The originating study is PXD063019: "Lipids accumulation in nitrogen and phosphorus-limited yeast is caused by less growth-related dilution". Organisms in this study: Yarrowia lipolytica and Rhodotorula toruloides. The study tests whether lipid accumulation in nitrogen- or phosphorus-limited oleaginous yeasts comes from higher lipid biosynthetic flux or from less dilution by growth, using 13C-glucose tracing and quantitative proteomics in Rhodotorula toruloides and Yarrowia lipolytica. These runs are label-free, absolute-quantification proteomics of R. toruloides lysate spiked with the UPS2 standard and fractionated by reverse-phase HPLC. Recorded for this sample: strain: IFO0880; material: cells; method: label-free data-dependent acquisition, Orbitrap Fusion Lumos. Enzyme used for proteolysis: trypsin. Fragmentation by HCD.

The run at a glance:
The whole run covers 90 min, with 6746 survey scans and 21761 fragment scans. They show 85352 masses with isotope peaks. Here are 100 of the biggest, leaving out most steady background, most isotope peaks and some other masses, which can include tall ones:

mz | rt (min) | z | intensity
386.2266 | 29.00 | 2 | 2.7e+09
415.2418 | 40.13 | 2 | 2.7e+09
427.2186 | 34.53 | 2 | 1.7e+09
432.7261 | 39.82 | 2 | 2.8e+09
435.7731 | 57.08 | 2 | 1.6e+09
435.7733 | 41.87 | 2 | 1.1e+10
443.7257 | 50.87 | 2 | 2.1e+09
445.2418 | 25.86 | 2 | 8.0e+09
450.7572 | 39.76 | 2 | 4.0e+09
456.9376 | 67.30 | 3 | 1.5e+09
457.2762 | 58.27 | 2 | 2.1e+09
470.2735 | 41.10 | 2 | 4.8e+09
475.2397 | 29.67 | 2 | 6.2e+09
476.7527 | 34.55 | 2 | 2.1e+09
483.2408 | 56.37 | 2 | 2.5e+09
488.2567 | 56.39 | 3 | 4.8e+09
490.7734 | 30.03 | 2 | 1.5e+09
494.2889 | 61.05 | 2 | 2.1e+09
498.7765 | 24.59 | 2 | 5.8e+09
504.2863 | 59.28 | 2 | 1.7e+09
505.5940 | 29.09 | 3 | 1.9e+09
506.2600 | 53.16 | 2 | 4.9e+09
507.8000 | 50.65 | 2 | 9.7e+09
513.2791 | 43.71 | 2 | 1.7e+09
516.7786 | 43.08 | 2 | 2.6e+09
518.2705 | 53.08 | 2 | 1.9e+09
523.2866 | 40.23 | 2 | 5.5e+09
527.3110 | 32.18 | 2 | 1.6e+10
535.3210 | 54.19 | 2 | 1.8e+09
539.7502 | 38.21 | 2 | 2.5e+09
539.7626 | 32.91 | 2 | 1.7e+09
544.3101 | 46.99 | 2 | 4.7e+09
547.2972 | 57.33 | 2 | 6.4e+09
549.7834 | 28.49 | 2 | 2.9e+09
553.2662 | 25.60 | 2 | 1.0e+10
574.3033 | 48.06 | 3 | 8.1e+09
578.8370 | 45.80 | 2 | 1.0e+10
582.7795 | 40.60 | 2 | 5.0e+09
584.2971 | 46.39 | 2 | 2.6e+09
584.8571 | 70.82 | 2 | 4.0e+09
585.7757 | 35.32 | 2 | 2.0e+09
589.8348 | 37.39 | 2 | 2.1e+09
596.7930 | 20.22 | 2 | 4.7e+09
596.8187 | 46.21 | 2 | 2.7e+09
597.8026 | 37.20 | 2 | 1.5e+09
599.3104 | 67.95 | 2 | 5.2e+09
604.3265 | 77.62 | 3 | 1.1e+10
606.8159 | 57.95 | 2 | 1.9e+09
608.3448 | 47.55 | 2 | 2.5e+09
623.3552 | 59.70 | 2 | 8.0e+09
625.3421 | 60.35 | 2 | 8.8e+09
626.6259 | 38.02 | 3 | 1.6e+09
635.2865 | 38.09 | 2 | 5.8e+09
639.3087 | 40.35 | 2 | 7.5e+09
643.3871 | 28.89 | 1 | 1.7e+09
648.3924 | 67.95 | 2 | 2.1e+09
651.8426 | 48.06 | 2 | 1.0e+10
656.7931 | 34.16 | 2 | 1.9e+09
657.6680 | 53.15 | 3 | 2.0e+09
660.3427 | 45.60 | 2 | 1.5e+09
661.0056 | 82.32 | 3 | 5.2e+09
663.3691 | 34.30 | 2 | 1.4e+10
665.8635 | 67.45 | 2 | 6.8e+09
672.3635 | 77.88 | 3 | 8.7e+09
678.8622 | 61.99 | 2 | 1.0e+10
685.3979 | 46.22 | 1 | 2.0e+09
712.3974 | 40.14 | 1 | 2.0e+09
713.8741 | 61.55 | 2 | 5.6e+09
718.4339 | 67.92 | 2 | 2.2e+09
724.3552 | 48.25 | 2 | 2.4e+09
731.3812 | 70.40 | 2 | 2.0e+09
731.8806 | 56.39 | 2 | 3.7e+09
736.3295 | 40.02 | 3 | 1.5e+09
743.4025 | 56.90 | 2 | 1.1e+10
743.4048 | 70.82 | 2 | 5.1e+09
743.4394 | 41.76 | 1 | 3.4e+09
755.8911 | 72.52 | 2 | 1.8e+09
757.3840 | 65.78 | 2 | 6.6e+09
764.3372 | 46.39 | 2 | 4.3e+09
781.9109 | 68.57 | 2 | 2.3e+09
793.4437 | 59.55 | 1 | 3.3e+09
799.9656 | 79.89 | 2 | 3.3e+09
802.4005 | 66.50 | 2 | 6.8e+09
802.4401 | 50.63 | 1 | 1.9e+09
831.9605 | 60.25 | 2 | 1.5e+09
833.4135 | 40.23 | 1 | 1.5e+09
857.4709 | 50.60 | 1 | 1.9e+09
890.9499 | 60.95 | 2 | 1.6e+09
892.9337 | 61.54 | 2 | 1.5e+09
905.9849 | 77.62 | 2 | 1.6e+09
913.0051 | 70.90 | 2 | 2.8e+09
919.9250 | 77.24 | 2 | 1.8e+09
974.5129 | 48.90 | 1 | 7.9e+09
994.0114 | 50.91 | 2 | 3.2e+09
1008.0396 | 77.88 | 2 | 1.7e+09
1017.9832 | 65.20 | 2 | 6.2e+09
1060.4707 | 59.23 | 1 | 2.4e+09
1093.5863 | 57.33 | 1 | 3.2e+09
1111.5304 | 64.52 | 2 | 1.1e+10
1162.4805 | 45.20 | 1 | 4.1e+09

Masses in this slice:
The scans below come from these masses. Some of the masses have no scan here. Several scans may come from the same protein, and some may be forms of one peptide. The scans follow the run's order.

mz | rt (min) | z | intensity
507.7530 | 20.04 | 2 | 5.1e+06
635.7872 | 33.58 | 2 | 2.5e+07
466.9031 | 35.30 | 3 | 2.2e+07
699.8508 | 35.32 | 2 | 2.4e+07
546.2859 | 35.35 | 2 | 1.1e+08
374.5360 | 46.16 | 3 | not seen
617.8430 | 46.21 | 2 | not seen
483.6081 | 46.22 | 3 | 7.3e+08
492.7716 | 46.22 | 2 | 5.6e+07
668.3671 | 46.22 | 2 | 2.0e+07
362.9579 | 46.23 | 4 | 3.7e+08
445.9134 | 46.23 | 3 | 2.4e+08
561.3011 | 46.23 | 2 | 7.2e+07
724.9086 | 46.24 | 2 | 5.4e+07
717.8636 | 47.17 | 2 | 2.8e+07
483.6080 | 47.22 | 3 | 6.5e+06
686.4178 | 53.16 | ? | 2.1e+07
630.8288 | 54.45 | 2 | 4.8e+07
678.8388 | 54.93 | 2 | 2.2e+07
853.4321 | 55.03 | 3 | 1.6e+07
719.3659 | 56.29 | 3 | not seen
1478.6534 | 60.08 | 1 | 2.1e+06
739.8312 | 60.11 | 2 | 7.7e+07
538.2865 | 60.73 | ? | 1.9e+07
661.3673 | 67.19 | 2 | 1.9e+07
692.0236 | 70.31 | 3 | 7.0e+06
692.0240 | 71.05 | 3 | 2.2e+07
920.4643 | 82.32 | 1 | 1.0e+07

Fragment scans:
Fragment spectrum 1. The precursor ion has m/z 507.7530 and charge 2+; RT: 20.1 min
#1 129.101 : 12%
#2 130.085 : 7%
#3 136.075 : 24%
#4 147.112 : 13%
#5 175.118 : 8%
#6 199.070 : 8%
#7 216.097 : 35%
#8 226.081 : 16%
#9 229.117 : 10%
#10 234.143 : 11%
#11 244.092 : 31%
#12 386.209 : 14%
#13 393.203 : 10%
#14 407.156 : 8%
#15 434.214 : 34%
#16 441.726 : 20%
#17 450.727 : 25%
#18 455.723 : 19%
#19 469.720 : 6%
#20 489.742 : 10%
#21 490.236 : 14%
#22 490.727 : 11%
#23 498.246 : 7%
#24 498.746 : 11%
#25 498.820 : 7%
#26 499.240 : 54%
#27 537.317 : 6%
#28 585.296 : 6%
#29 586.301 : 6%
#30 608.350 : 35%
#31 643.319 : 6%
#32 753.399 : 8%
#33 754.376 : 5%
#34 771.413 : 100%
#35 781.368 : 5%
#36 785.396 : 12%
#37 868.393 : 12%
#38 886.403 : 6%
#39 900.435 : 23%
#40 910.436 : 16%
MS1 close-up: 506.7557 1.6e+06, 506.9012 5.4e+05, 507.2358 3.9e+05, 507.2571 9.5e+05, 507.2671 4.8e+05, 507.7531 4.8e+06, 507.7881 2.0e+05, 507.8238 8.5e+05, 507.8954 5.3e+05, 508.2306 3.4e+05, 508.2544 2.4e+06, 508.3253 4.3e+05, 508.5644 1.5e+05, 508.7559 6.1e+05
Call: NEYARFSK
Probability correct: 99%
Next best: -
Source protein: ATP-dependent RNA helicase SUB2 (RHTO0S_05e02608g, A0A061B046)
Peak labels: 129.101 is y1-H2O; 130.085 is y1-NH3; 136.075 is imm(Y); 147.112 is y1; 216.097 is a2; 226.081 is b2-H2O; 234.143 is y2; 244.092 is b2; 386.209 is y6++; 407.156 is b3; 441.726 is y7-H2O++; 450.727 is y7++; 498.746 is precursor-H2O++; 499.240 is precursor-NH3++; 537.317 is y4; 608.350 is y5; 753.399 is y6-H2O; 754.376 is y6-NH3; 771.413 is y6; 781.368 is b6; 868.393 is b7

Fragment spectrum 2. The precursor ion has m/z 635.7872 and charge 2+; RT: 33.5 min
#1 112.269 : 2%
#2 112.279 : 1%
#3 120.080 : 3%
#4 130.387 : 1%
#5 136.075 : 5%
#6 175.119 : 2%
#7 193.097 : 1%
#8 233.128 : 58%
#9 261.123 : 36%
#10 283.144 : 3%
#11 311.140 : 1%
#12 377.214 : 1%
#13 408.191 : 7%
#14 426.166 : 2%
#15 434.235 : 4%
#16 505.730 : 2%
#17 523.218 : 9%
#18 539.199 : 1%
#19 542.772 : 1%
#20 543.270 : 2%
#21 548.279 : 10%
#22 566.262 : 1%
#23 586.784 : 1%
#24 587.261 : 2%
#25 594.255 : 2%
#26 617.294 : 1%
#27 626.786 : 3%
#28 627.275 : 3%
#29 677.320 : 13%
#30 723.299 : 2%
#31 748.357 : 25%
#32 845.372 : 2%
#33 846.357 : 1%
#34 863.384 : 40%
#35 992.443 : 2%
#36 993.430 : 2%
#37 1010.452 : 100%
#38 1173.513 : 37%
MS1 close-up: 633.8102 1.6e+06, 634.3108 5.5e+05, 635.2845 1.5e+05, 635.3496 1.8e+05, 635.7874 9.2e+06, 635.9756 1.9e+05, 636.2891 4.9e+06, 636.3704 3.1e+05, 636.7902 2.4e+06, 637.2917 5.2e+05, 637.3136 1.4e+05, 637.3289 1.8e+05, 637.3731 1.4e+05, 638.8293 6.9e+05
Call: PYFDAENGTTR
Probability correct: 99%
Next best: -
Source protein: Putative TfdA family taurine dioxygenase (FGENESH: predicted gene_16.78, A0A0K3CV70)
Peak labels: 120.080 is imm(F); 136.075 is imm(Y); 175.119 is y1; 233.128 is a2; 261.123 is b2; 283.144 is int. YF-CO; 311.140 is int. YF; 377.214 is y3; 408.191 is b3; 426.166 is int. YFD; 434.235 is y4; 505.730 is y9++; 523.218 is b4; 548.279 is y5; 566.262 is a5; 587.261 is y10++; 594.255 is b5; 626.786 is precursor-H2O++; 627.275 is precursor-NH3++; 677.320 is y6; 723.299 is b6; 748.357 is y7; 845.372 is y8-H2O; 846.357 is y8-NH3; 863.384 is y8; 992.443 is y9-H2O; 993.430 is y9-NH3; 1010.452 is y9; 1173.513 is y10

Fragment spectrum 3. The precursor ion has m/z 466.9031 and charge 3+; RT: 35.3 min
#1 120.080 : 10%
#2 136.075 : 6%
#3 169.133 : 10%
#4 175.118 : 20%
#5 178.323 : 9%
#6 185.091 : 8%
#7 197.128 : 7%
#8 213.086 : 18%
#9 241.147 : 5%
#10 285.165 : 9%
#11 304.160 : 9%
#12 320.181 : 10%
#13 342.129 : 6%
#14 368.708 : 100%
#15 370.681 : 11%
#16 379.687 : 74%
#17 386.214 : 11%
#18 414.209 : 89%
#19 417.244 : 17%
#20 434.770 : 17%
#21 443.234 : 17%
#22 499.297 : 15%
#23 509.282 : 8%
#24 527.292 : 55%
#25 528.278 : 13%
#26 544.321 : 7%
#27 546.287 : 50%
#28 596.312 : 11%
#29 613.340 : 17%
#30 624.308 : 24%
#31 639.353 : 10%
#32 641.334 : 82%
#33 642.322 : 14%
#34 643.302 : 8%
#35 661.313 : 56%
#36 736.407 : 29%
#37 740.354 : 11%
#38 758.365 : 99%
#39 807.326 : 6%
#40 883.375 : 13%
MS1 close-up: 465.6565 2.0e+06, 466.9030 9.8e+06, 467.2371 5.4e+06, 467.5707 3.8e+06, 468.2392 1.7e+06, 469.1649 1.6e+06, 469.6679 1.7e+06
Call: RAGELNPDELER
Probability correct: 99%
Next best: -
Source protein: 40S ribosomal protein s18 (FGENESH: predicted gene_2.380, A0A061AEQ7)
Peak labels: 175.118 is y1; 185.091 is int. PD-CO; 213.086 is int. PD; 285.165 is b3; 304.160 is y2; 342.129 is int. PDE; 370.681 is y6-H2O++; 379.687 is y6++; 386.214 is a4; 414.209 is b4; 417.244 is y3; 499.297 is a5; 509.282 is b5-H2O; 527.292 is b5; 528.278 is y4-H2O; 546.287 is y4; 613.340 is a6; 624.308 is b6-NH3; 641.334 is b6; 643.302 is y5-H2O; 661.313 is y5; 740.354 is y6-H2O; 758.365 is y6

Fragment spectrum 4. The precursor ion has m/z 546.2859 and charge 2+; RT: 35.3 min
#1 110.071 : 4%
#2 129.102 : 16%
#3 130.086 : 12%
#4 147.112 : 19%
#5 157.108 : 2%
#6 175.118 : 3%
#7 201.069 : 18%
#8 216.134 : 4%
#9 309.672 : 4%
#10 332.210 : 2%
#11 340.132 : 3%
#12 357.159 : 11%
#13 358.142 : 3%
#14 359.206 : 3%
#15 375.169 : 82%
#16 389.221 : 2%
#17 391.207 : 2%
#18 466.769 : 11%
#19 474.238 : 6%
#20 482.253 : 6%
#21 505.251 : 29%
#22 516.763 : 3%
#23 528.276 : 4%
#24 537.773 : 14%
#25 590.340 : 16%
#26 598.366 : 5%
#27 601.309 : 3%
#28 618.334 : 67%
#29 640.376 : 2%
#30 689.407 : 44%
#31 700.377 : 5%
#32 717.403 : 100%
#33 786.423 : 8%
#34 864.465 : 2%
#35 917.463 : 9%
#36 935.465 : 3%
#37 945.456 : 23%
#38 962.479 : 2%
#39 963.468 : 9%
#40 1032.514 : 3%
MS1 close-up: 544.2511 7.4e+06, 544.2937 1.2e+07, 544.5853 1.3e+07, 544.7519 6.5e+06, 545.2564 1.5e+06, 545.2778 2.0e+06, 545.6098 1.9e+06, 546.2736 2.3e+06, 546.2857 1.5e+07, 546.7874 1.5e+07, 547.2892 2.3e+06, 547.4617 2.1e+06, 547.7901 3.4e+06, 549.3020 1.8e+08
Call: RYANLVC[Nethylmaleimide]K
Probability correct: 99%
Next best: -
Source protein: 40S ribosomal protein s18 (FGENESH: predicted gene_2.380, A0A061AEQ7)
Peak labels: 129.102 is y1-H2O; 130.086 is y1-NH3; 147.112 is y1; 309.672 is b5++; 357.159 is y2-H2O; 358.142 is y2-NH3; 359.206 is b6++; 375.169 is y2; 391.207 is b3; 474.238 is y3; 505.251 is b4; 537.773 is precursor-NH3++; 590.340 is a5; 601.309 is b5-NH3; 618.334 is b5; 689.407 is a6; 700.377 is b6-NH3; 717.403 is b6; 917.463 is a7; 935.465 is y7; 945.456 is b7

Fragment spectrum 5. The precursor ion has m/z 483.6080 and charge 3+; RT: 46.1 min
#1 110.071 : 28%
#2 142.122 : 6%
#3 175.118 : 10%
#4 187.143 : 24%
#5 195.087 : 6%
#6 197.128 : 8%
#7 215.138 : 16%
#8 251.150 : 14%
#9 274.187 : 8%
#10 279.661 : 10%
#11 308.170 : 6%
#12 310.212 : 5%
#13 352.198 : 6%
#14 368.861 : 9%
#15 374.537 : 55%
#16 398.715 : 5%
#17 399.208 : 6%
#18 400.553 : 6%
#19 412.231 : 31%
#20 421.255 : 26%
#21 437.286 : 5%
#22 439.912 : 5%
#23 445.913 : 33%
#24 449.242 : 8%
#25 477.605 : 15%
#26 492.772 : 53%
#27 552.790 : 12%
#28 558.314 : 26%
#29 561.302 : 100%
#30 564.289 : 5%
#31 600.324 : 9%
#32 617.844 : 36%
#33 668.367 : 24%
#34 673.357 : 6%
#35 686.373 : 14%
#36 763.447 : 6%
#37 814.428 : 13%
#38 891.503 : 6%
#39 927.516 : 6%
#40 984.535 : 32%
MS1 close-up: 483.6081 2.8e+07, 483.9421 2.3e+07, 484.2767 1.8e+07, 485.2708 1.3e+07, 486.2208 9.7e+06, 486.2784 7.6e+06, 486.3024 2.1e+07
Call: LTLHGLQQHFVR
Probability correct: 99%
Next best: -
Source protein: ATP-dependent RNA helicase SUB2 (RHTO0S_05e02608g, A0A061B046)
Peak labels: 110.071 is imm(H); 175.118 is y1; 187.143 is a2; 195.087 is int. HG; 197.128 is b2-H2O; 215.138 is b2; 251.150 is int. LH; 274.187 is y2; 279.661 is y4++; 308.170 is int. LHG; 310.212 is b3-H2O; 352.198 is int. TLH; 374.537 is y9+++; 399.208 is y6-NH3++; 412.231 is y10+++; 421.255 is y3; 445.913 is y11+++; 477.605 is precursor-H2O+++; 492.772 is y8++; 552.790 is y9-NH3++; 558.314 is y4; 561.302 is y9++; 617.844 is y10++; 668.367 is y11++; 686.373 is y5; 763.447 is b7; 814.428 is y6; 891.503 is b8; 927.516 is y7; 984.535 is y8

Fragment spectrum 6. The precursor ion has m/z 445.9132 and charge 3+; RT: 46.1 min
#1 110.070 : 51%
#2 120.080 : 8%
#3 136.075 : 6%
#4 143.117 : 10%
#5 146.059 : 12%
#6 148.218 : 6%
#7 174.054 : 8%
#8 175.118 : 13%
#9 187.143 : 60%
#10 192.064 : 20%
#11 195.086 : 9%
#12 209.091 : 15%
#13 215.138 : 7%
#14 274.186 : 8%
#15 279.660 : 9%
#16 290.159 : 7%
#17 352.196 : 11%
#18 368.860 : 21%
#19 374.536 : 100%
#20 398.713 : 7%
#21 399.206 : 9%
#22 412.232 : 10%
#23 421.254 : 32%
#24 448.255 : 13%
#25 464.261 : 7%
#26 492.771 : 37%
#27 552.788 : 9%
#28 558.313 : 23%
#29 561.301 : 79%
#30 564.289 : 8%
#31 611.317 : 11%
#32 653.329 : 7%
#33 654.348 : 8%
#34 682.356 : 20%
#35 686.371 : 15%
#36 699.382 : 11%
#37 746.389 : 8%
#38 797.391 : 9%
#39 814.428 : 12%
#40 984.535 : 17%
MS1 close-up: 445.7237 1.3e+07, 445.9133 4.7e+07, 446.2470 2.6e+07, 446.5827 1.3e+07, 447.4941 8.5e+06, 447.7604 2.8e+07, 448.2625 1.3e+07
Compared with scan 5, this peptide measures about 113.08 Da lighter. The two peak together, so the shorter may have broken off the longer in the ion source. Recurring here: that scan's y4++, y5, y6, y8, y8++, y9++, y9+++ and y10+++.
Call: TLHGLQQHFVR
Probability correct: 99%
Next best: -
Source protein: ATP-dependent RNA helicase SUB2 (RHTO0S_05e02608g, A0A061B046)
Peak labels: 110.070 is imm(H); 120.080 is imm(F); 175.118 is y1; 187.143 is a2; 195.086 is int. HG; 215.138 is b2; 274.186 is y2; 279.660 is y4++; 352.196 is b3; 374.536 is y9+++; 399.206 is y6-NH3++; 412.232 is y10+++; 421.254 is y3; 464.261 is y7++; 492.771 is y8++; 552.788 is y9-NH3++; 558.313 is y4; 561.301 is y9++; 686.371 is y5; 814.428 is y6; 984.535 is y8

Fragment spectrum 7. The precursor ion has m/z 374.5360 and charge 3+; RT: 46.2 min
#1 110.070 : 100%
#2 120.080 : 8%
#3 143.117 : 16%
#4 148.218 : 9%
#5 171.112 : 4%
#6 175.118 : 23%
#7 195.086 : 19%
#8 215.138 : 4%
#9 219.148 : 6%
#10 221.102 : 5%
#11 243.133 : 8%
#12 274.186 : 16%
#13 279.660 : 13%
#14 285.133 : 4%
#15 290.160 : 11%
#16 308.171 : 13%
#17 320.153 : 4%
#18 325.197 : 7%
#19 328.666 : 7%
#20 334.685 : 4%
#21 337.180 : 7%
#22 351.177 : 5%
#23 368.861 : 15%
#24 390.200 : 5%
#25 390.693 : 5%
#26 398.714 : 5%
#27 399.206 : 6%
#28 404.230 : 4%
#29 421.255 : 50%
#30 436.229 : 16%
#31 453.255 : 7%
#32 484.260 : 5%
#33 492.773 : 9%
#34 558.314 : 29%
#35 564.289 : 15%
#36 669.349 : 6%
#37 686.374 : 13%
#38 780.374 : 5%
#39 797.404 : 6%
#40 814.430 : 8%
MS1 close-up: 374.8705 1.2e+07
Compared with scan 6, the neutral mass is about 214.13 Da lighter. The peaks in common include scan 6's y1, y2, y3, y4, y4++, y5, y6 and y8++.
Call: HGLQQHFVR
Probability correct: 99%
Next best: -
Source protein: ATP-dependent RNA helicase SUB2 (RHTO0S_05e02608g, A0A061B046)
Peak labels: 110.070 is imm(H); 120.080 is imm(F); 143.117 is int. GL-CO; 171.112 is int. GL; 175.118 is y1; 195.086 is b2; 274.186 is y2; 279.660 is y4++; 285.133 is int. HF; 290.160 is b3-H2O; 308.171 is b3; 351.177 is b6++; 368.861 is precursor-NH3+++; 399.206 is y6-NH3++; 404.230 is y3-NH3; 421.255 is y3; 436.229 is b4; 484.260 is y8-NH3++; 492.773 is y8++; 558.314 is y4; 564.289 is b5; 669.349 is y5-NH3; 686.374 is y5; 797.404 is y6-NH3; 814.430 is y6

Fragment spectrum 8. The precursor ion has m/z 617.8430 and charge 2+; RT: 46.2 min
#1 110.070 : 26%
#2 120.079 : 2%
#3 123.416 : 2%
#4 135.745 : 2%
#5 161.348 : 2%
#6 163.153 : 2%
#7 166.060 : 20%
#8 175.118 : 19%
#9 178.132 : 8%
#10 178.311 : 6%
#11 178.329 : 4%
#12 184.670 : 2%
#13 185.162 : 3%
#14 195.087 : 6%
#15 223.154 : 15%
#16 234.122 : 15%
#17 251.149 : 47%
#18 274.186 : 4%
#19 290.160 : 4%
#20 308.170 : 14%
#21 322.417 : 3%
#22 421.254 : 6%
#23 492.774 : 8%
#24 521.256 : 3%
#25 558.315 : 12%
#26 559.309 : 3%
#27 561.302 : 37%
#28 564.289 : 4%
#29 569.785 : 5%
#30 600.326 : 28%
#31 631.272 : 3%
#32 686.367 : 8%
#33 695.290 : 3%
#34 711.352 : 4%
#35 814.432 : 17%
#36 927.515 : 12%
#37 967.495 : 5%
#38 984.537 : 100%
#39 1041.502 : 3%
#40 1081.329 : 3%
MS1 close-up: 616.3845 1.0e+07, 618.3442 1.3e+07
Compared with scan 6, this peptide measures about 101.05 Da lighter. The peaks in common include that scan's y1, y2, y4, y5, y8, y8++ and y9++. Moved by the same mass: that scan's b3 to 251.149 (b2 here).
Call: LHGLQQHFVR
Probability correct: 99%
Next best: -
Source protein: ATP-dependent RNA helicase SUB2 (RHTO0S_05e02608g, A0A061B046)
Peak labels: 110.070 is imm(H); 120.079 is imm(F); 175.118 is y1; 195.087 is int. HG; 223.154 is a2; 251.149 is b2; 274.186 is y2; 290.160 is b3-H2O; 308.170 is b3; 421.254 is b4; 492.774 is y8++; 558.315 is y4; 561.302 is y9++; 686.367 is y5; 814.432 is b7; 927.515 is y7; 967.495 is y8-NH3; 984.537 is y8

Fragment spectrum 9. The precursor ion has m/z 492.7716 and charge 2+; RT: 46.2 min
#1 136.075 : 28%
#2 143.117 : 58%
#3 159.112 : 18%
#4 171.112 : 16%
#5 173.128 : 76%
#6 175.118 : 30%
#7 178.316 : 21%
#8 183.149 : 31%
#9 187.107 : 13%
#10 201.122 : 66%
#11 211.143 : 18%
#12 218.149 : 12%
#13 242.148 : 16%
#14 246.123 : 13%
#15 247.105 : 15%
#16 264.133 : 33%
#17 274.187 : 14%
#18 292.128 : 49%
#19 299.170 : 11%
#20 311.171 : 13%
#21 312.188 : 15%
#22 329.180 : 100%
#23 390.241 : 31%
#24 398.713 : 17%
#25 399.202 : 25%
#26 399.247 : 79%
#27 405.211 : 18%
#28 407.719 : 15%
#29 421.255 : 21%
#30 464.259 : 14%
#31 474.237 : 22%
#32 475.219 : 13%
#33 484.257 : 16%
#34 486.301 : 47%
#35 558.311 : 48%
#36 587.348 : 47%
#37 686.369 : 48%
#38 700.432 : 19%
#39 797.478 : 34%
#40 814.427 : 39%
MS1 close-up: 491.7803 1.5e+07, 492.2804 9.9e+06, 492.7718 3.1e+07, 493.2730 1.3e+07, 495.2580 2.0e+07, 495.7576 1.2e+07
Relative to scan 7, the neutral mass is about 137.06 Da lighter. Recurring here: scan 7's y1, y2, y3, y4, y5 and y6. Moved by the same mass: that scan's b3 to 171.112 (b2 here), b4 to 299.170 (b3 here).
Call: GLQQHFVR
Probability correct: 99%
Next best: -
Source protein: ATP-dependent RNA helicase SUB2 (RHTO0S_05e02608g, A0A061B046)
Peak labels: 143.117 is a2; 171.112 is b2; 175.118 is y1; 274.187 is y2; 299.170 is b3; 399.202 is y6-NH3++; 407.719 is y6++; 421.255 is y3; 464.259 is y7++; 484.257 is precursor-NH3++; 558.311 is y4; 686.369 is y5; 814.427 is y6

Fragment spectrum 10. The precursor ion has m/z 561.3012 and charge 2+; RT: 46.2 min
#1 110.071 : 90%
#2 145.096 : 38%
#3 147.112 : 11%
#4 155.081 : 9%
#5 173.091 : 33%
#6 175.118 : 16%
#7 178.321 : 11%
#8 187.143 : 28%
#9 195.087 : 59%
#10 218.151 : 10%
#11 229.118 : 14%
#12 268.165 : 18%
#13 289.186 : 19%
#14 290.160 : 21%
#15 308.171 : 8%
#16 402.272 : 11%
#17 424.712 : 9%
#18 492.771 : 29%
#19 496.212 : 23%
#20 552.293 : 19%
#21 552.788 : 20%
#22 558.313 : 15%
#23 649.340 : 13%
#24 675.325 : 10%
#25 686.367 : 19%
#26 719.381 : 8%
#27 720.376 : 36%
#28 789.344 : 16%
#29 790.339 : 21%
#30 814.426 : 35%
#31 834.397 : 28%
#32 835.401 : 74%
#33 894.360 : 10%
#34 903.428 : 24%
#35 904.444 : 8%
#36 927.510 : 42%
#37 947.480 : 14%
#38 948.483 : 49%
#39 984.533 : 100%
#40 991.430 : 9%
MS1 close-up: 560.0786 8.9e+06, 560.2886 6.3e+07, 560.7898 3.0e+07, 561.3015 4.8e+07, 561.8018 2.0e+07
The same neutral mass as scan 7, at another charge and at about the same time. The peaks in common include that scan's b2, b3, y1, y4, y5, y6 and y8++.
Call: HGLQQHFVR
Probability correct: 99%
Next best: -
Source protein: ATP-dependent RNA helicase SUB2 (RHTO0S_05e02608g, A0A061B046)
Peak labels: 110.071 is imm(H); 175.118 is y1; 195.087 is b2; 290.160 is b3-H2O; 308.171 is b3; 424.712 is b7++; 492.771 is y8++; 552.293 is precursor-H2O++; 552.788 is precursor-NH3++; 558.313 is y4; 686.367 is y5; 814.426 is y6; 927.510 is y7; 947.480 is b8; 984.533 is y8

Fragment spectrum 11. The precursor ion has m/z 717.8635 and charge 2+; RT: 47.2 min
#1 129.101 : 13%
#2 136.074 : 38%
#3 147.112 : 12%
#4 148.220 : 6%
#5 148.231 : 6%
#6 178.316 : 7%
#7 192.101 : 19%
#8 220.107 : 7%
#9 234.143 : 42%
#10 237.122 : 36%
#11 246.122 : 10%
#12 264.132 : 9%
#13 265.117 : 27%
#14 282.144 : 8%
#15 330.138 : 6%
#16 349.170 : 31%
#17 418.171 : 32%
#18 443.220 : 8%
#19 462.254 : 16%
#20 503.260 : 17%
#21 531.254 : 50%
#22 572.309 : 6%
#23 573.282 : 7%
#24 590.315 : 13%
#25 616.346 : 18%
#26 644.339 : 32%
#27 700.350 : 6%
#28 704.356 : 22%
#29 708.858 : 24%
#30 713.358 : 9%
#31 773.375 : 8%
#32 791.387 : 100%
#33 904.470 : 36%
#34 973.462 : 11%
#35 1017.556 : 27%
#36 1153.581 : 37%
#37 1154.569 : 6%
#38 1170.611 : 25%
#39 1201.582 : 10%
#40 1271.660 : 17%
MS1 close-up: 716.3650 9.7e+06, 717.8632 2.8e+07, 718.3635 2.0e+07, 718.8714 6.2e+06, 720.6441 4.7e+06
Call: YTH[Oxidation]LLSNQLDSK
Probability correct: 90%
Next best: -
Source protein: 40S ribosomal protein s18 (FGENESH: predicted gene_2.380, A0A061AEQ7)
Peak labels: 129.101 is y1-H2O; 136.074 is imm(Y); 147.112 is y1; 234.143 is y2; 237.122 is a2; 265.117 is b2; 330.138 is int. SNQ; 349.170 is y3; 418.171 is b3; 443.220 is int. LSNQ; 462.254 is y4; 503.260 is a4; 531.254 is b4; 572.309 is y5-H2O; 573.282 is y5-NH3; 590.315 is y5; 616.346 is a5; 644.339 is b5; 704.356 is y6; 708.858 is precursor-H2O++; 713.358 is b6-H2O; 773.375 is y7-H2O; 791.387 is y7; 904.470 is y8; 973.462 is b8; 1017.556 is y9; 1153.581 is y10-NH3; 1170.611 is y10; 1201.582 is b10; 1271.660 is y11

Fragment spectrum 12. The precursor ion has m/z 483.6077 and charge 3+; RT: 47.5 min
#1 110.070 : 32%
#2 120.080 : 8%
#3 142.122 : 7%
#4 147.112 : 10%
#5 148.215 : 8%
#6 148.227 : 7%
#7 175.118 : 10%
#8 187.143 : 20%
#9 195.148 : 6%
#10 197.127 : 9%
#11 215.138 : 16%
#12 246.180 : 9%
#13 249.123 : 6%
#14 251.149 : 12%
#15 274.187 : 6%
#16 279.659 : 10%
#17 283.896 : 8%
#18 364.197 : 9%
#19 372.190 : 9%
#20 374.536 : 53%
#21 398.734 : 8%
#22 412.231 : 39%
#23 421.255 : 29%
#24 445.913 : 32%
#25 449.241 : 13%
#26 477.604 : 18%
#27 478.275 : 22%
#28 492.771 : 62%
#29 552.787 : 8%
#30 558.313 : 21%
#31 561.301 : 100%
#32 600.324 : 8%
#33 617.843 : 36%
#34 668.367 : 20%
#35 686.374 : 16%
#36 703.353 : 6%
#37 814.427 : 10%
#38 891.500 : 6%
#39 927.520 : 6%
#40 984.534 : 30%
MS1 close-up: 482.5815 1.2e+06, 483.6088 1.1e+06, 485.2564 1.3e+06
Same precursor as scan 5. Recurring here: scan 5's y8, y8++, y9++, y9+++, y10++, y10+++, y11++ and y11+++.
Call: LTLHGLQQHFVR
Probability correct: 99%
Next best: -
Source protein: ATP-dependent RNA helicase SUB2 (RHTO0S_05e02608g, A0A061B046)
Peak labels: 110.070 is imm(H); 120.080 is imm(F); 175.118 is y1; 187.143 is a2; 197.127 is b2-H2O; 215.138 is b2; 251.149 is int. LH; 274.187 is y2; 279.659 is y4++; 374.536 is y9+++; 412.231 is y10+++; 421.255 is y3; 445.913 is y11+++; 477.604 is precursor-H2O+++; 492.771 is y8++; 552.787 is y9-NH3++; 558.313 is y4; 561.301 is y9++; 617.843 is y10++; 668.367 is y11++; 686.374 is y5; 814.427 is y6; 891.500 is b8; 927.520 is y7; 984.534 is y8

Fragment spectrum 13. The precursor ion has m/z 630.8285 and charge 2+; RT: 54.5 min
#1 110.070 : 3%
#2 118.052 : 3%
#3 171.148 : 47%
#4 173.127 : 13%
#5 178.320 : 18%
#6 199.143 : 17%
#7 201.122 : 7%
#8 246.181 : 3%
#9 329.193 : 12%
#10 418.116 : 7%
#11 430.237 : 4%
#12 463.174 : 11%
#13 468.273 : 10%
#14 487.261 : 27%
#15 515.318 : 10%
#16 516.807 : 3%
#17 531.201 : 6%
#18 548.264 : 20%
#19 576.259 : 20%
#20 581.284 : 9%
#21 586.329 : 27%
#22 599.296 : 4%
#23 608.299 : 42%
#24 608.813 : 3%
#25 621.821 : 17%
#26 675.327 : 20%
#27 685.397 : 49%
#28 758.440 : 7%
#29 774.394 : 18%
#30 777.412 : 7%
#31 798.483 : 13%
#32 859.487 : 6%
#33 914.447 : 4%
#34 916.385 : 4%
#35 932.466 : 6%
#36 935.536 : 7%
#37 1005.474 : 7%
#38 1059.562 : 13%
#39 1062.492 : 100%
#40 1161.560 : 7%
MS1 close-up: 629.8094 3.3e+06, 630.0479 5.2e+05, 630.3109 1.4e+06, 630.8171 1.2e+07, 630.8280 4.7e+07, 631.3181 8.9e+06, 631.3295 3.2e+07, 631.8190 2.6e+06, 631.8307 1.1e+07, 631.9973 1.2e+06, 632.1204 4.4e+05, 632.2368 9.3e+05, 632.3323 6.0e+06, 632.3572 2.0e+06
Call: C[Nethylmaleimide]PHIVVGTPGR
Probability correct: 99%
Next best: -
Source protein: ATP-dependent RNA helicase SUB2 (RHTO0S_05e02608g, A0A061B046)
Peak labels: 110.070 is imm(H); 171.148 is int. VV-CO; 199.143 is int. VV; 329.193 is y3; 430.237 is y4; 463.174 is b3; 468.273 is y9++; 487.261 is y5; 548.264 is a4; 576.259 is b4; 586.329 is y6; 621.821 is precursor-H2O++; 675.327 is b5; 685.397 is y7; 774.394 is b6; 798.483 is y8; 914.447 is b8-H2O; 932.466 is b8; 935.536 is y9

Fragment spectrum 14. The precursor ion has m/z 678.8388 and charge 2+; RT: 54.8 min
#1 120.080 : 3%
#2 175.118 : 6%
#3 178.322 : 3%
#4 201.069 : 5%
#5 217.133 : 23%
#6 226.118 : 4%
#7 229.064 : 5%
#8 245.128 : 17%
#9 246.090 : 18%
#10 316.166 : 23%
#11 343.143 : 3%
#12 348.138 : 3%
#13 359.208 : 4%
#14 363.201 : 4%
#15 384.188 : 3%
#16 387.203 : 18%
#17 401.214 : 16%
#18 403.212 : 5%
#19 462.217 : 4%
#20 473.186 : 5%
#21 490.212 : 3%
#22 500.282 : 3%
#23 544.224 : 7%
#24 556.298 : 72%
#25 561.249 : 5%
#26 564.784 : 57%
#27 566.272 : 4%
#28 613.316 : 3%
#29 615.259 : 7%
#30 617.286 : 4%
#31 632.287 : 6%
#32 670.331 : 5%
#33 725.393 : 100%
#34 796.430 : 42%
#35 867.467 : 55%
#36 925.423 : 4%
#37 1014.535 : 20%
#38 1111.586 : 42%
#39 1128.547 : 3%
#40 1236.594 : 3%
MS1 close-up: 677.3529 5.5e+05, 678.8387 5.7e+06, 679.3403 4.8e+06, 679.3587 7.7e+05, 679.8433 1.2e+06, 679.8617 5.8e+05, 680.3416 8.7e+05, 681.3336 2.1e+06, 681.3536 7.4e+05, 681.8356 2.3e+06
Call: MNPFAAPQVPER
Probability correct: 99%
Next best: -
Source protein: FGENESH: predicted gene_12.182 protein (FGENESH: predicted gene_12.182, A0A0K3CSJ5)
Peak labels: 120.080 is imm(F); 175.118 is y1; 217.133 is int. PF-CO; 226.118 is int. PQ; 229.064 is b2-NH3; 245.128 is int. PF; 246.090 is b2; 316.166 is int. PFA; 343.143 is b3; 363.201 is y6++; 384.188 is y3-NH3; 387.203 is int. PFAA; 401.214 is y3; 462.217 is a4; 473.186 is b4-NH3; 490.212 is b4; 500.282 is y4; 544.224 is b5-NH3; 556.298 is y10++; 561.249 is b5; 613.316 is y11++; 615.259 is b6-NH3; 632.287 is b6; 670.331 is precursor-NH3++; 725.393 is y6; 796.430 is y7; 867.467 is y8; 1014.535 is y9; 1111.586 is y10

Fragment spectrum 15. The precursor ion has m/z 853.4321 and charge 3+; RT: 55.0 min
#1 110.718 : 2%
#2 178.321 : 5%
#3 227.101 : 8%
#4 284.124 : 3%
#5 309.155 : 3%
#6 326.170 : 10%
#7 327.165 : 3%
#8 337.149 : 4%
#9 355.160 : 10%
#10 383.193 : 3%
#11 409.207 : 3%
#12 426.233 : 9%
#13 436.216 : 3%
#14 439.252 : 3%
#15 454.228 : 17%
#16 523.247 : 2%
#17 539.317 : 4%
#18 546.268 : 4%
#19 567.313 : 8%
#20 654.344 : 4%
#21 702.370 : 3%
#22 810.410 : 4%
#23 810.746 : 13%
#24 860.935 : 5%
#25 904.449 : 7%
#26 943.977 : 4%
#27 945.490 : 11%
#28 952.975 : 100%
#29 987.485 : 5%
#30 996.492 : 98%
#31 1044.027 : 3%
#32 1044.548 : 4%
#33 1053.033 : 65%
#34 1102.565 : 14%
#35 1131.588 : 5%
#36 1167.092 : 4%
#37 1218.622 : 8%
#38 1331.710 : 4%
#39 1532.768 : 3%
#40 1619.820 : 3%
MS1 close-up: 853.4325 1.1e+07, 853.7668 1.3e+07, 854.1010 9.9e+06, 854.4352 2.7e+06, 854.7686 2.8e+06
Call: AGPEVISPSTSGGSLSSVGSVRPNMGK
Probability correct: 99%
Next best: -
Source protein: protein-tyrosine-phosphatase (AAT19DRAFT_14522, A0A2T0A857)
Peak labels: 227.101 is int. PE; 284.124 is int. GPE; 326.170 is int. PEV; 327.165 is a4; 337.149 is b4-H2O; 355.160 is b4; 383.193 is int. GPEV; 426.233 is a5; 436.216 is b5-H2O; 439.252 is int. PEVI; 454.228 is b5; 539.317 is a6; 546.268 is y5; 567.313 is b6; 654.344 is b7; 702.370 is y6; 810.410 is y17++; 810.746 is y25+++; 860.935 is y18++; 904.449 is y19++; 943.977 is y20-H2O++; 945.490 is y9; 952.975 is y20++; 987.485 is y21-H2O++; 996.492 is y21++; 1044.027 is y22-H2O++; 1053.033 is y22++; 1102.565 is y23++; 1131.588 is y11; 1167.092 is y24++; 1218.622 is y12; 1331.710 is y13; 1532.768 is y16; 1619.820 is y17

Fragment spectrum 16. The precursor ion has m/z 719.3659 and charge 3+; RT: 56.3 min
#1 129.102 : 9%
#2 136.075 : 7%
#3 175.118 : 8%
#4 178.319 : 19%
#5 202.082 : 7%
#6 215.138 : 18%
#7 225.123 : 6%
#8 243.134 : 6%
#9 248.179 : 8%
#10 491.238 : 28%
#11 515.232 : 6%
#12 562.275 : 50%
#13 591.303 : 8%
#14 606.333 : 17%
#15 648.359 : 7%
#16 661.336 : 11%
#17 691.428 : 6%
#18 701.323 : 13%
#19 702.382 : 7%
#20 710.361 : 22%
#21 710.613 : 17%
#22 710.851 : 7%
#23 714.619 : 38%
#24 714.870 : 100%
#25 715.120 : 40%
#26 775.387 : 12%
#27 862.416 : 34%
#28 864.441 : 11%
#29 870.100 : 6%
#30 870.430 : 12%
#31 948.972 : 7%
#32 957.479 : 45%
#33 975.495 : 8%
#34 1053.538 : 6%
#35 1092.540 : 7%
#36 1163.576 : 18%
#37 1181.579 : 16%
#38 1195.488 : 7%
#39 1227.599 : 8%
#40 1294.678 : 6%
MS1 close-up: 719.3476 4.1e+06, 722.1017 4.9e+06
Call: ELGENGRPTVGAISNVAGAMGR
Probability correct: 90%
Next best: -
Source protein: Putative TfdA family taurine dioxygenase (FGENESH: predicted gene_16.78, A0A0K3CV70)
Peak labels: 175.118 is y1; 202.082 is int. SN; 215.138 is a2; 225.123 is b2-H2O; 243.134 is b2; 491.238 is y5; 562.275 is y6; 591.303 is b12++; 661.336 is y7; 775.387 is y8; 862.416 is y9; 864.441 is y18++; 948.972 is y20-NH3++; 957.479 is y20++; 975.495 is y10; 1053.538 is b10; 1092.540 is b11-H2O; 1163.576 is b12-H2O; 1181.579 is b12; 1294.678 is b13

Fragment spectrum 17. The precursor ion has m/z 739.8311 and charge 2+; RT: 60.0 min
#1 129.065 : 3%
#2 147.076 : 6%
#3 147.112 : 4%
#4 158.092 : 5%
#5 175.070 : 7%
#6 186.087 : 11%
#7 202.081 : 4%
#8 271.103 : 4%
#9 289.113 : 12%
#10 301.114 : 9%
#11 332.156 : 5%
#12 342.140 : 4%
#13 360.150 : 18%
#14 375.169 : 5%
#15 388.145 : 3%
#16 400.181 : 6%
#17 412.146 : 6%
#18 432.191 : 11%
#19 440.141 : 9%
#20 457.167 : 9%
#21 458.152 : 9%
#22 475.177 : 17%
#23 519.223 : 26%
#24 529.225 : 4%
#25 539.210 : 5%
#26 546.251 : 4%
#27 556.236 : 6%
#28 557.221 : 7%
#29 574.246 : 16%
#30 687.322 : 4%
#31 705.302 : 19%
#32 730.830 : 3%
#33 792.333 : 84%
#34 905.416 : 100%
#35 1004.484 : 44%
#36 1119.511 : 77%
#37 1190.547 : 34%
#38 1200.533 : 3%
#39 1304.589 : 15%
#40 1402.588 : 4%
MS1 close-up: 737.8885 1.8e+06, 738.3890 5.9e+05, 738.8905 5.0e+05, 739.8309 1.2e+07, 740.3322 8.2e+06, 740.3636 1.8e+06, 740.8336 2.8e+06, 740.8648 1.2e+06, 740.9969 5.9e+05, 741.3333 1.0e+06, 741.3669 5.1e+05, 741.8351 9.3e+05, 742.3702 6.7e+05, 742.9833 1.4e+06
Call: SSNADVISWSGC[Nethylmaleimide]K
Probability correct: 99%
Next best: -
Source protein: RHTO0S02e03752g1_1 (RHTO0S_02e03752g, A0A061AG62)
Peak labels: 147.076 is a2; 147.112 is y1; 158.092 is int. NA-CO; 175.070 is b2; 186.087 is int. NA; 202.081 is int. SN; 271.103 is b3-H2O; 289.113 is b3; 301.114 is int. NAD; 332.156 is a4; 342.140 is b4-H2O; 360.150 is b4; 375.169 is y2; 388.145 is int. SNAD; 400.181 is int. NADV; 432.191 is y3; 457.167 is b5-H2O; 458.152 is b5-NH3; 475.177 is b5; 519.223 is y4; 546.251 is a6; 556.236 is b6-H2O; 557.221 is b6-NH3; 574.246 is b6; 705.302 is y5; 730.830 is precursor-H2O++; 792.333 is y6; 905.416 is y7; 1004.484 is y8; 1119.511 is y9; 1190.547 is y10; 1304.589 is y11

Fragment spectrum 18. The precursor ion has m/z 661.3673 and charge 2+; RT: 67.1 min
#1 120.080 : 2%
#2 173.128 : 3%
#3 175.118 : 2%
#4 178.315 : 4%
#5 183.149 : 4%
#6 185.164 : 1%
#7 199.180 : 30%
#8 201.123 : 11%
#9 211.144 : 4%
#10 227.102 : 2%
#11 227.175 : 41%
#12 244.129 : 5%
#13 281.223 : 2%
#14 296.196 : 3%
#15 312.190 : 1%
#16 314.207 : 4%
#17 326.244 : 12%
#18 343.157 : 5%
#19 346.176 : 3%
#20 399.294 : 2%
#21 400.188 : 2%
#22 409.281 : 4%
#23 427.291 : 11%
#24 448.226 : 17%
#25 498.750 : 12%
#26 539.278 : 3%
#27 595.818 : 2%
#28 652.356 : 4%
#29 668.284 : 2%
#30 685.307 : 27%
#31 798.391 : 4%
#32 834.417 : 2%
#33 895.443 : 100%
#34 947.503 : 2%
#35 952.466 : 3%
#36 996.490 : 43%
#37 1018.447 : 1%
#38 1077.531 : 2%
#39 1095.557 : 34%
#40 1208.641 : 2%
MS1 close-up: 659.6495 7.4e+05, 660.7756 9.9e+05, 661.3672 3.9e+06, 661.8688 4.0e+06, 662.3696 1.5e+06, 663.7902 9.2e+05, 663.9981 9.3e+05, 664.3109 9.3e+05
Call: LLVTPLPQGC[Nethylmaleimide]R
Probability correct: 99%
Next best: -
Source protein: RHTO0S02e03752g1_1 (RHTO0S_02e03752g, A0A061AG62)
Peak labels: 173.128 is int. VT-CO; 175.118 is y1; 183.149 is int. PL-CO; 199.180 is a2; 201.123 is int. VT; 211.144 is int. PL; 227.175 is b2; 296.196 is int. LVT-H2O; 312.190 is int. TPL; 314.207 is int. LVT; 326.244 is b3; 343.157 is y5++; 399.294 is a4; 409.281 is b4-H2O; 427.291 is b4; 448.226 is y7++; 498.750 is y8++; 539.278 is y9-H2O++; 595.818 is y10-H2O++; 652.356 is precursor-H2O++; 668.284 is y5-NH3; 685.307 is y5; 798.391 is y6; 895.443 is y7; 996.490 is y8; 1095.557 is y9; 1208.641 is y10

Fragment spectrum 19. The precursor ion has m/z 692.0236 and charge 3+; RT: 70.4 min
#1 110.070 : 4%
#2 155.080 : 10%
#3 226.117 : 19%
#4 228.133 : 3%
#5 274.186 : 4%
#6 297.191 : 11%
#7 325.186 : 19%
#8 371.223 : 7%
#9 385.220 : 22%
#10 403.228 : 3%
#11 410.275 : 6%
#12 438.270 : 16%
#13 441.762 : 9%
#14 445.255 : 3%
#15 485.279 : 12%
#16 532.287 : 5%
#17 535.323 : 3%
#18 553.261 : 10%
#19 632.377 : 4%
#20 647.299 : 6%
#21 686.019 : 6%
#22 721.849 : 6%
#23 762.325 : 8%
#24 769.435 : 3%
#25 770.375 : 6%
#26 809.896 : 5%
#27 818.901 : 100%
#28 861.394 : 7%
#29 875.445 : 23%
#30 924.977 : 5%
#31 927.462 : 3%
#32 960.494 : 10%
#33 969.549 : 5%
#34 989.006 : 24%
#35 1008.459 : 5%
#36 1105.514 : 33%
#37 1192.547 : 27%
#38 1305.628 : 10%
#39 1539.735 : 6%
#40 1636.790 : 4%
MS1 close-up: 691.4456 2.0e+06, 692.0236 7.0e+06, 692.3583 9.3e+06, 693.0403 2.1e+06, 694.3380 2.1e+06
Call: PGAVLPPHLSPFVDEDEVR
Probability correct: 99%
Next best: -
Source protein: Pescadillo homolog (FGENESH: predicted gene_8.443, A0A0K3CJ99)
Peak labels: 110.070 is imm(H); 155.080 is b2; 226.117 is b3; 228.133 is int. GAV; 274.186 is y2; 297.191 is a4; 325.186 is b4; 385.220 is b8++; 403.228 is y3; 410.275 is a5; 438.270 is b5; 441.762 is b9++; 445.255 is int. LPPH; 485.279 is b10++; 532.287 is int. PPHLS; 535.323 is b6; 553.261 is y9++; 632.377 is b7; 647.299 is y5; 686.019 is precursor-H2O+++; 721.849 is y12++; 762.325 is y6; 769.435 is b8; 770.375 is y13++; 809.896 is y14-H2O++; 818.901 is y14++; 861.394 is y7; 875.445 is y15++; 924.977 is y16++; 960.494 is y17++; 969.549 is b10; 989.006 is y18++; 1008.459 is y8; 1105.514 is y9; 1192.547 is y10; 1305.628 is y11; 1539.735 is y13; 1636.790 is y14

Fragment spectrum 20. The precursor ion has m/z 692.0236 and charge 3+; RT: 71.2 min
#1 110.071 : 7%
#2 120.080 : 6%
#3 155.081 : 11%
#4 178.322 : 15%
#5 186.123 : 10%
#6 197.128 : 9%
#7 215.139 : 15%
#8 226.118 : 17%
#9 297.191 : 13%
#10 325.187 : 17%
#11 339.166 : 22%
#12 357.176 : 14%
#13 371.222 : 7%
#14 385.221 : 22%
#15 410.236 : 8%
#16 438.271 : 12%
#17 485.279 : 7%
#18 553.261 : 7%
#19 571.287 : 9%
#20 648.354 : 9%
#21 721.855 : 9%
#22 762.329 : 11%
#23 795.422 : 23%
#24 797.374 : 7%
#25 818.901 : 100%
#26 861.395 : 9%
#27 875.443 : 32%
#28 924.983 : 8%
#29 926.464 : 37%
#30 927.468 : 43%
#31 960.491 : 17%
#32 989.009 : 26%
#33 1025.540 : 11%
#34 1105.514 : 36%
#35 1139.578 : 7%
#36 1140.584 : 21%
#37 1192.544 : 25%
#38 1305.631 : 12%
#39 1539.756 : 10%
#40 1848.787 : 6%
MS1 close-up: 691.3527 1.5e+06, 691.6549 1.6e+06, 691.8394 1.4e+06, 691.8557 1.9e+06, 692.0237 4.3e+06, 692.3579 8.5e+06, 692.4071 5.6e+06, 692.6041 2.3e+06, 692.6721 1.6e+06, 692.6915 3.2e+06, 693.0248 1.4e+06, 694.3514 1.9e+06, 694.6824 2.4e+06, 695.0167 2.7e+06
The same precursor as scan 19. Recurring here: scan 19's y11, y12++, y13, y14++, y15++, y16++, y17++ and y18++.
Call: PGAVLPPHLSPFVDEDEVR
Probability correct: 99%
Next best: -
Source protein: Pescadillo homolog (FGENESH: predicted gene_8.443, A0A0K3CJ99)
Peak labels: 110.071 is imm(H); 120.080 is imm(F); 155.081 is b2; 226.118 is b3; 297.191 is a4; 325.187 is b4; 385.221 is b8++; 438.271 is b5; 485.279 is b10++; 553.261 is y9++; 721.855 is y12++; 762.329 is y6; 818.901 is y14++; 861.395 is y7; 875.443 is y15++; 924.983 is y16++; 960.491 is y17++; 989.009 is y18++; 1105.514 is y9; 1192.544 is y10; 1305.631 is y11; 1539.756 is y13

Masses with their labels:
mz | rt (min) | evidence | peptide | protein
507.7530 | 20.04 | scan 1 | NEYARFSK | ATP-dependent RNA helicase SUB2 (A0A061B046)
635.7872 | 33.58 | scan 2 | PYFDAENGTTR | Putative TfdA family taurine dioxygenase (A0A0K3CV70)
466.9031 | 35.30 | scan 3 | RAGELNPDELER | 40S ribosomal protein s18 (A0A061AEQ7)
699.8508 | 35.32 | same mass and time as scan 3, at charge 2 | RAGELNPDELER | 40S ribosomal protein s18 (A0A061AEQ7)
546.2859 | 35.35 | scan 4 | RYANLVC[Nethylmaleimide]K | 40S ribosomal protein s18 (A0A061AEQ7)
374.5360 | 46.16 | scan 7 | HGLQQHFVR | ATP-dependent RNA helicase SUB2 (A0A061B046)
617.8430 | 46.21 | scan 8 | LHGLQQHFVR | ATP-dependent RNA helicase SUB2 (A0A061B046)
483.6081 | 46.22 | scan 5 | LTLHGLQQHFVR | ATP-dependent RNA helicase SUB2 (A0A061B046)
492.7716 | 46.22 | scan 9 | GLQQHFVR | ATP-dependent RNA helicase SUB2 (A0A061B046)
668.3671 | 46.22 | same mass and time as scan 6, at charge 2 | TLHGLQQHFVR | ATP-dependent RNA helicase SUB2 (A0A061B046)
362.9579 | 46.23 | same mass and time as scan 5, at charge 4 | LTLHGLQQHFVR | ATP-dependent RNA helicase SUB2 (A0A061B046)
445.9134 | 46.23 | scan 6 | TLHGLQQHFVR | ATP-dependent RNA helicase SUB2 (A0A061B046)
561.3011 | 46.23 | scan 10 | HGLQQHFVR | ATP-dependent RNA helicase SUB2 (A0A061B046)
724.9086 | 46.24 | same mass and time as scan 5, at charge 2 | LTLHGLQQHFVR | ATP-dependent RNA helicase SUB2 (A0A061B046)
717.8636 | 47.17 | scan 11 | YTH[Oxidation]LLSNQLDSK | 40S ribosomal protein s18 (A0A061AEQ7)
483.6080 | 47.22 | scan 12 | LTLHGLQQHFVR | ATP-dependent RNA helicase SUB2 (A0A061B046)
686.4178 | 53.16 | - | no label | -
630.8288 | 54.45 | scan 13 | C[Nethylmaleimide]PHIVVGTPGR | ATP-dependent RNA helicase SUB2 (A0A061B046)
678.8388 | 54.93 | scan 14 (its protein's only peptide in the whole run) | MNPFAAPQVPER | FGENESH: predicted gene_12.182 protein (A0A0K3CSJ5) (rests on one peptide)
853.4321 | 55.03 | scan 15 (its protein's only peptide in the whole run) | AGPEVISPSTSGGSLSSVGSVRPNMGK | protein-tyrosine-phosphatase (A0A2T0A857) (rests on one peptide)
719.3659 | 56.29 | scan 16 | ELGENGRPTVGAISNVAGAMGR | Putative TfdA family taurine dioxygenase (A0A0K3CV70)
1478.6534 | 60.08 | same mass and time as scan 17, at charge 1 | SSNADVISWSGC[Nethylmaleimide]K | RHTO0S02e03752g1_1 (A0A061AG62)
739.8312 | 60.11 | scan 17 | SSNADVISWSGC[Nethylmaleimide]K | RHTO0S02e03752g1_1 (A0A061AG62)
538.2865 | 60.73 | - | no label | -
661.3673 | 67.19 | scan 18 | LLVTPLPQGC[Nethylmaleimide]R | RHTO0S02e03752g1_1 (A0A061AG62)
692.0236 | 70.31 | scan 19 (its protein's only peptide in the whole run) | PGAVLPPHLSPFVDEDEVR | Pescadillo homolog (A0A0K3CJ99) (rests on one peptide)
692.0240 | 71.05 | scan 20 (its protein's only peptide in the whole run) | PGAVLPPHLSPFVDEDEVR | Pescadillo homolog (A0A0K3CJ99) (rests on one peptide)
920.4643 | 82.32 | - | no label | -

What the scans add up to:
- Scans 1, 5, 6, 7, 8, 9, 10, 12 and 13: 7 peptides of ATP-dependent RNA helicase SUB2 (RHTO0S_05e02608g, A0A061B046). These scans cover residues 144-151, 180-190 and 272-283 of its 441 residues.
- Scans 2 and 16: 2 peptides of Putative TfdA family taurine dioxygenase (FGENESH: predicted gene_16.78, A0A0K3CV70). These scans cover residues 160-181 and 380-390 of its 398 residues.
- Scans 3, 4 and 11: 3 peptides of 40S ribosomal protein s18 (FGENESH: predicted gene_2.380, A0A061AEQ7). These scans cover residues 42-49, 58-69 and 98-109 of its 155 residues.
- Scans 17 and 18: 2 peptides of RHTO0S02e03752g1_1 (RHTO0S_02e03752g, A0A061AG62). These scans cover residues 291-301 and 381-393 of its 462 residues.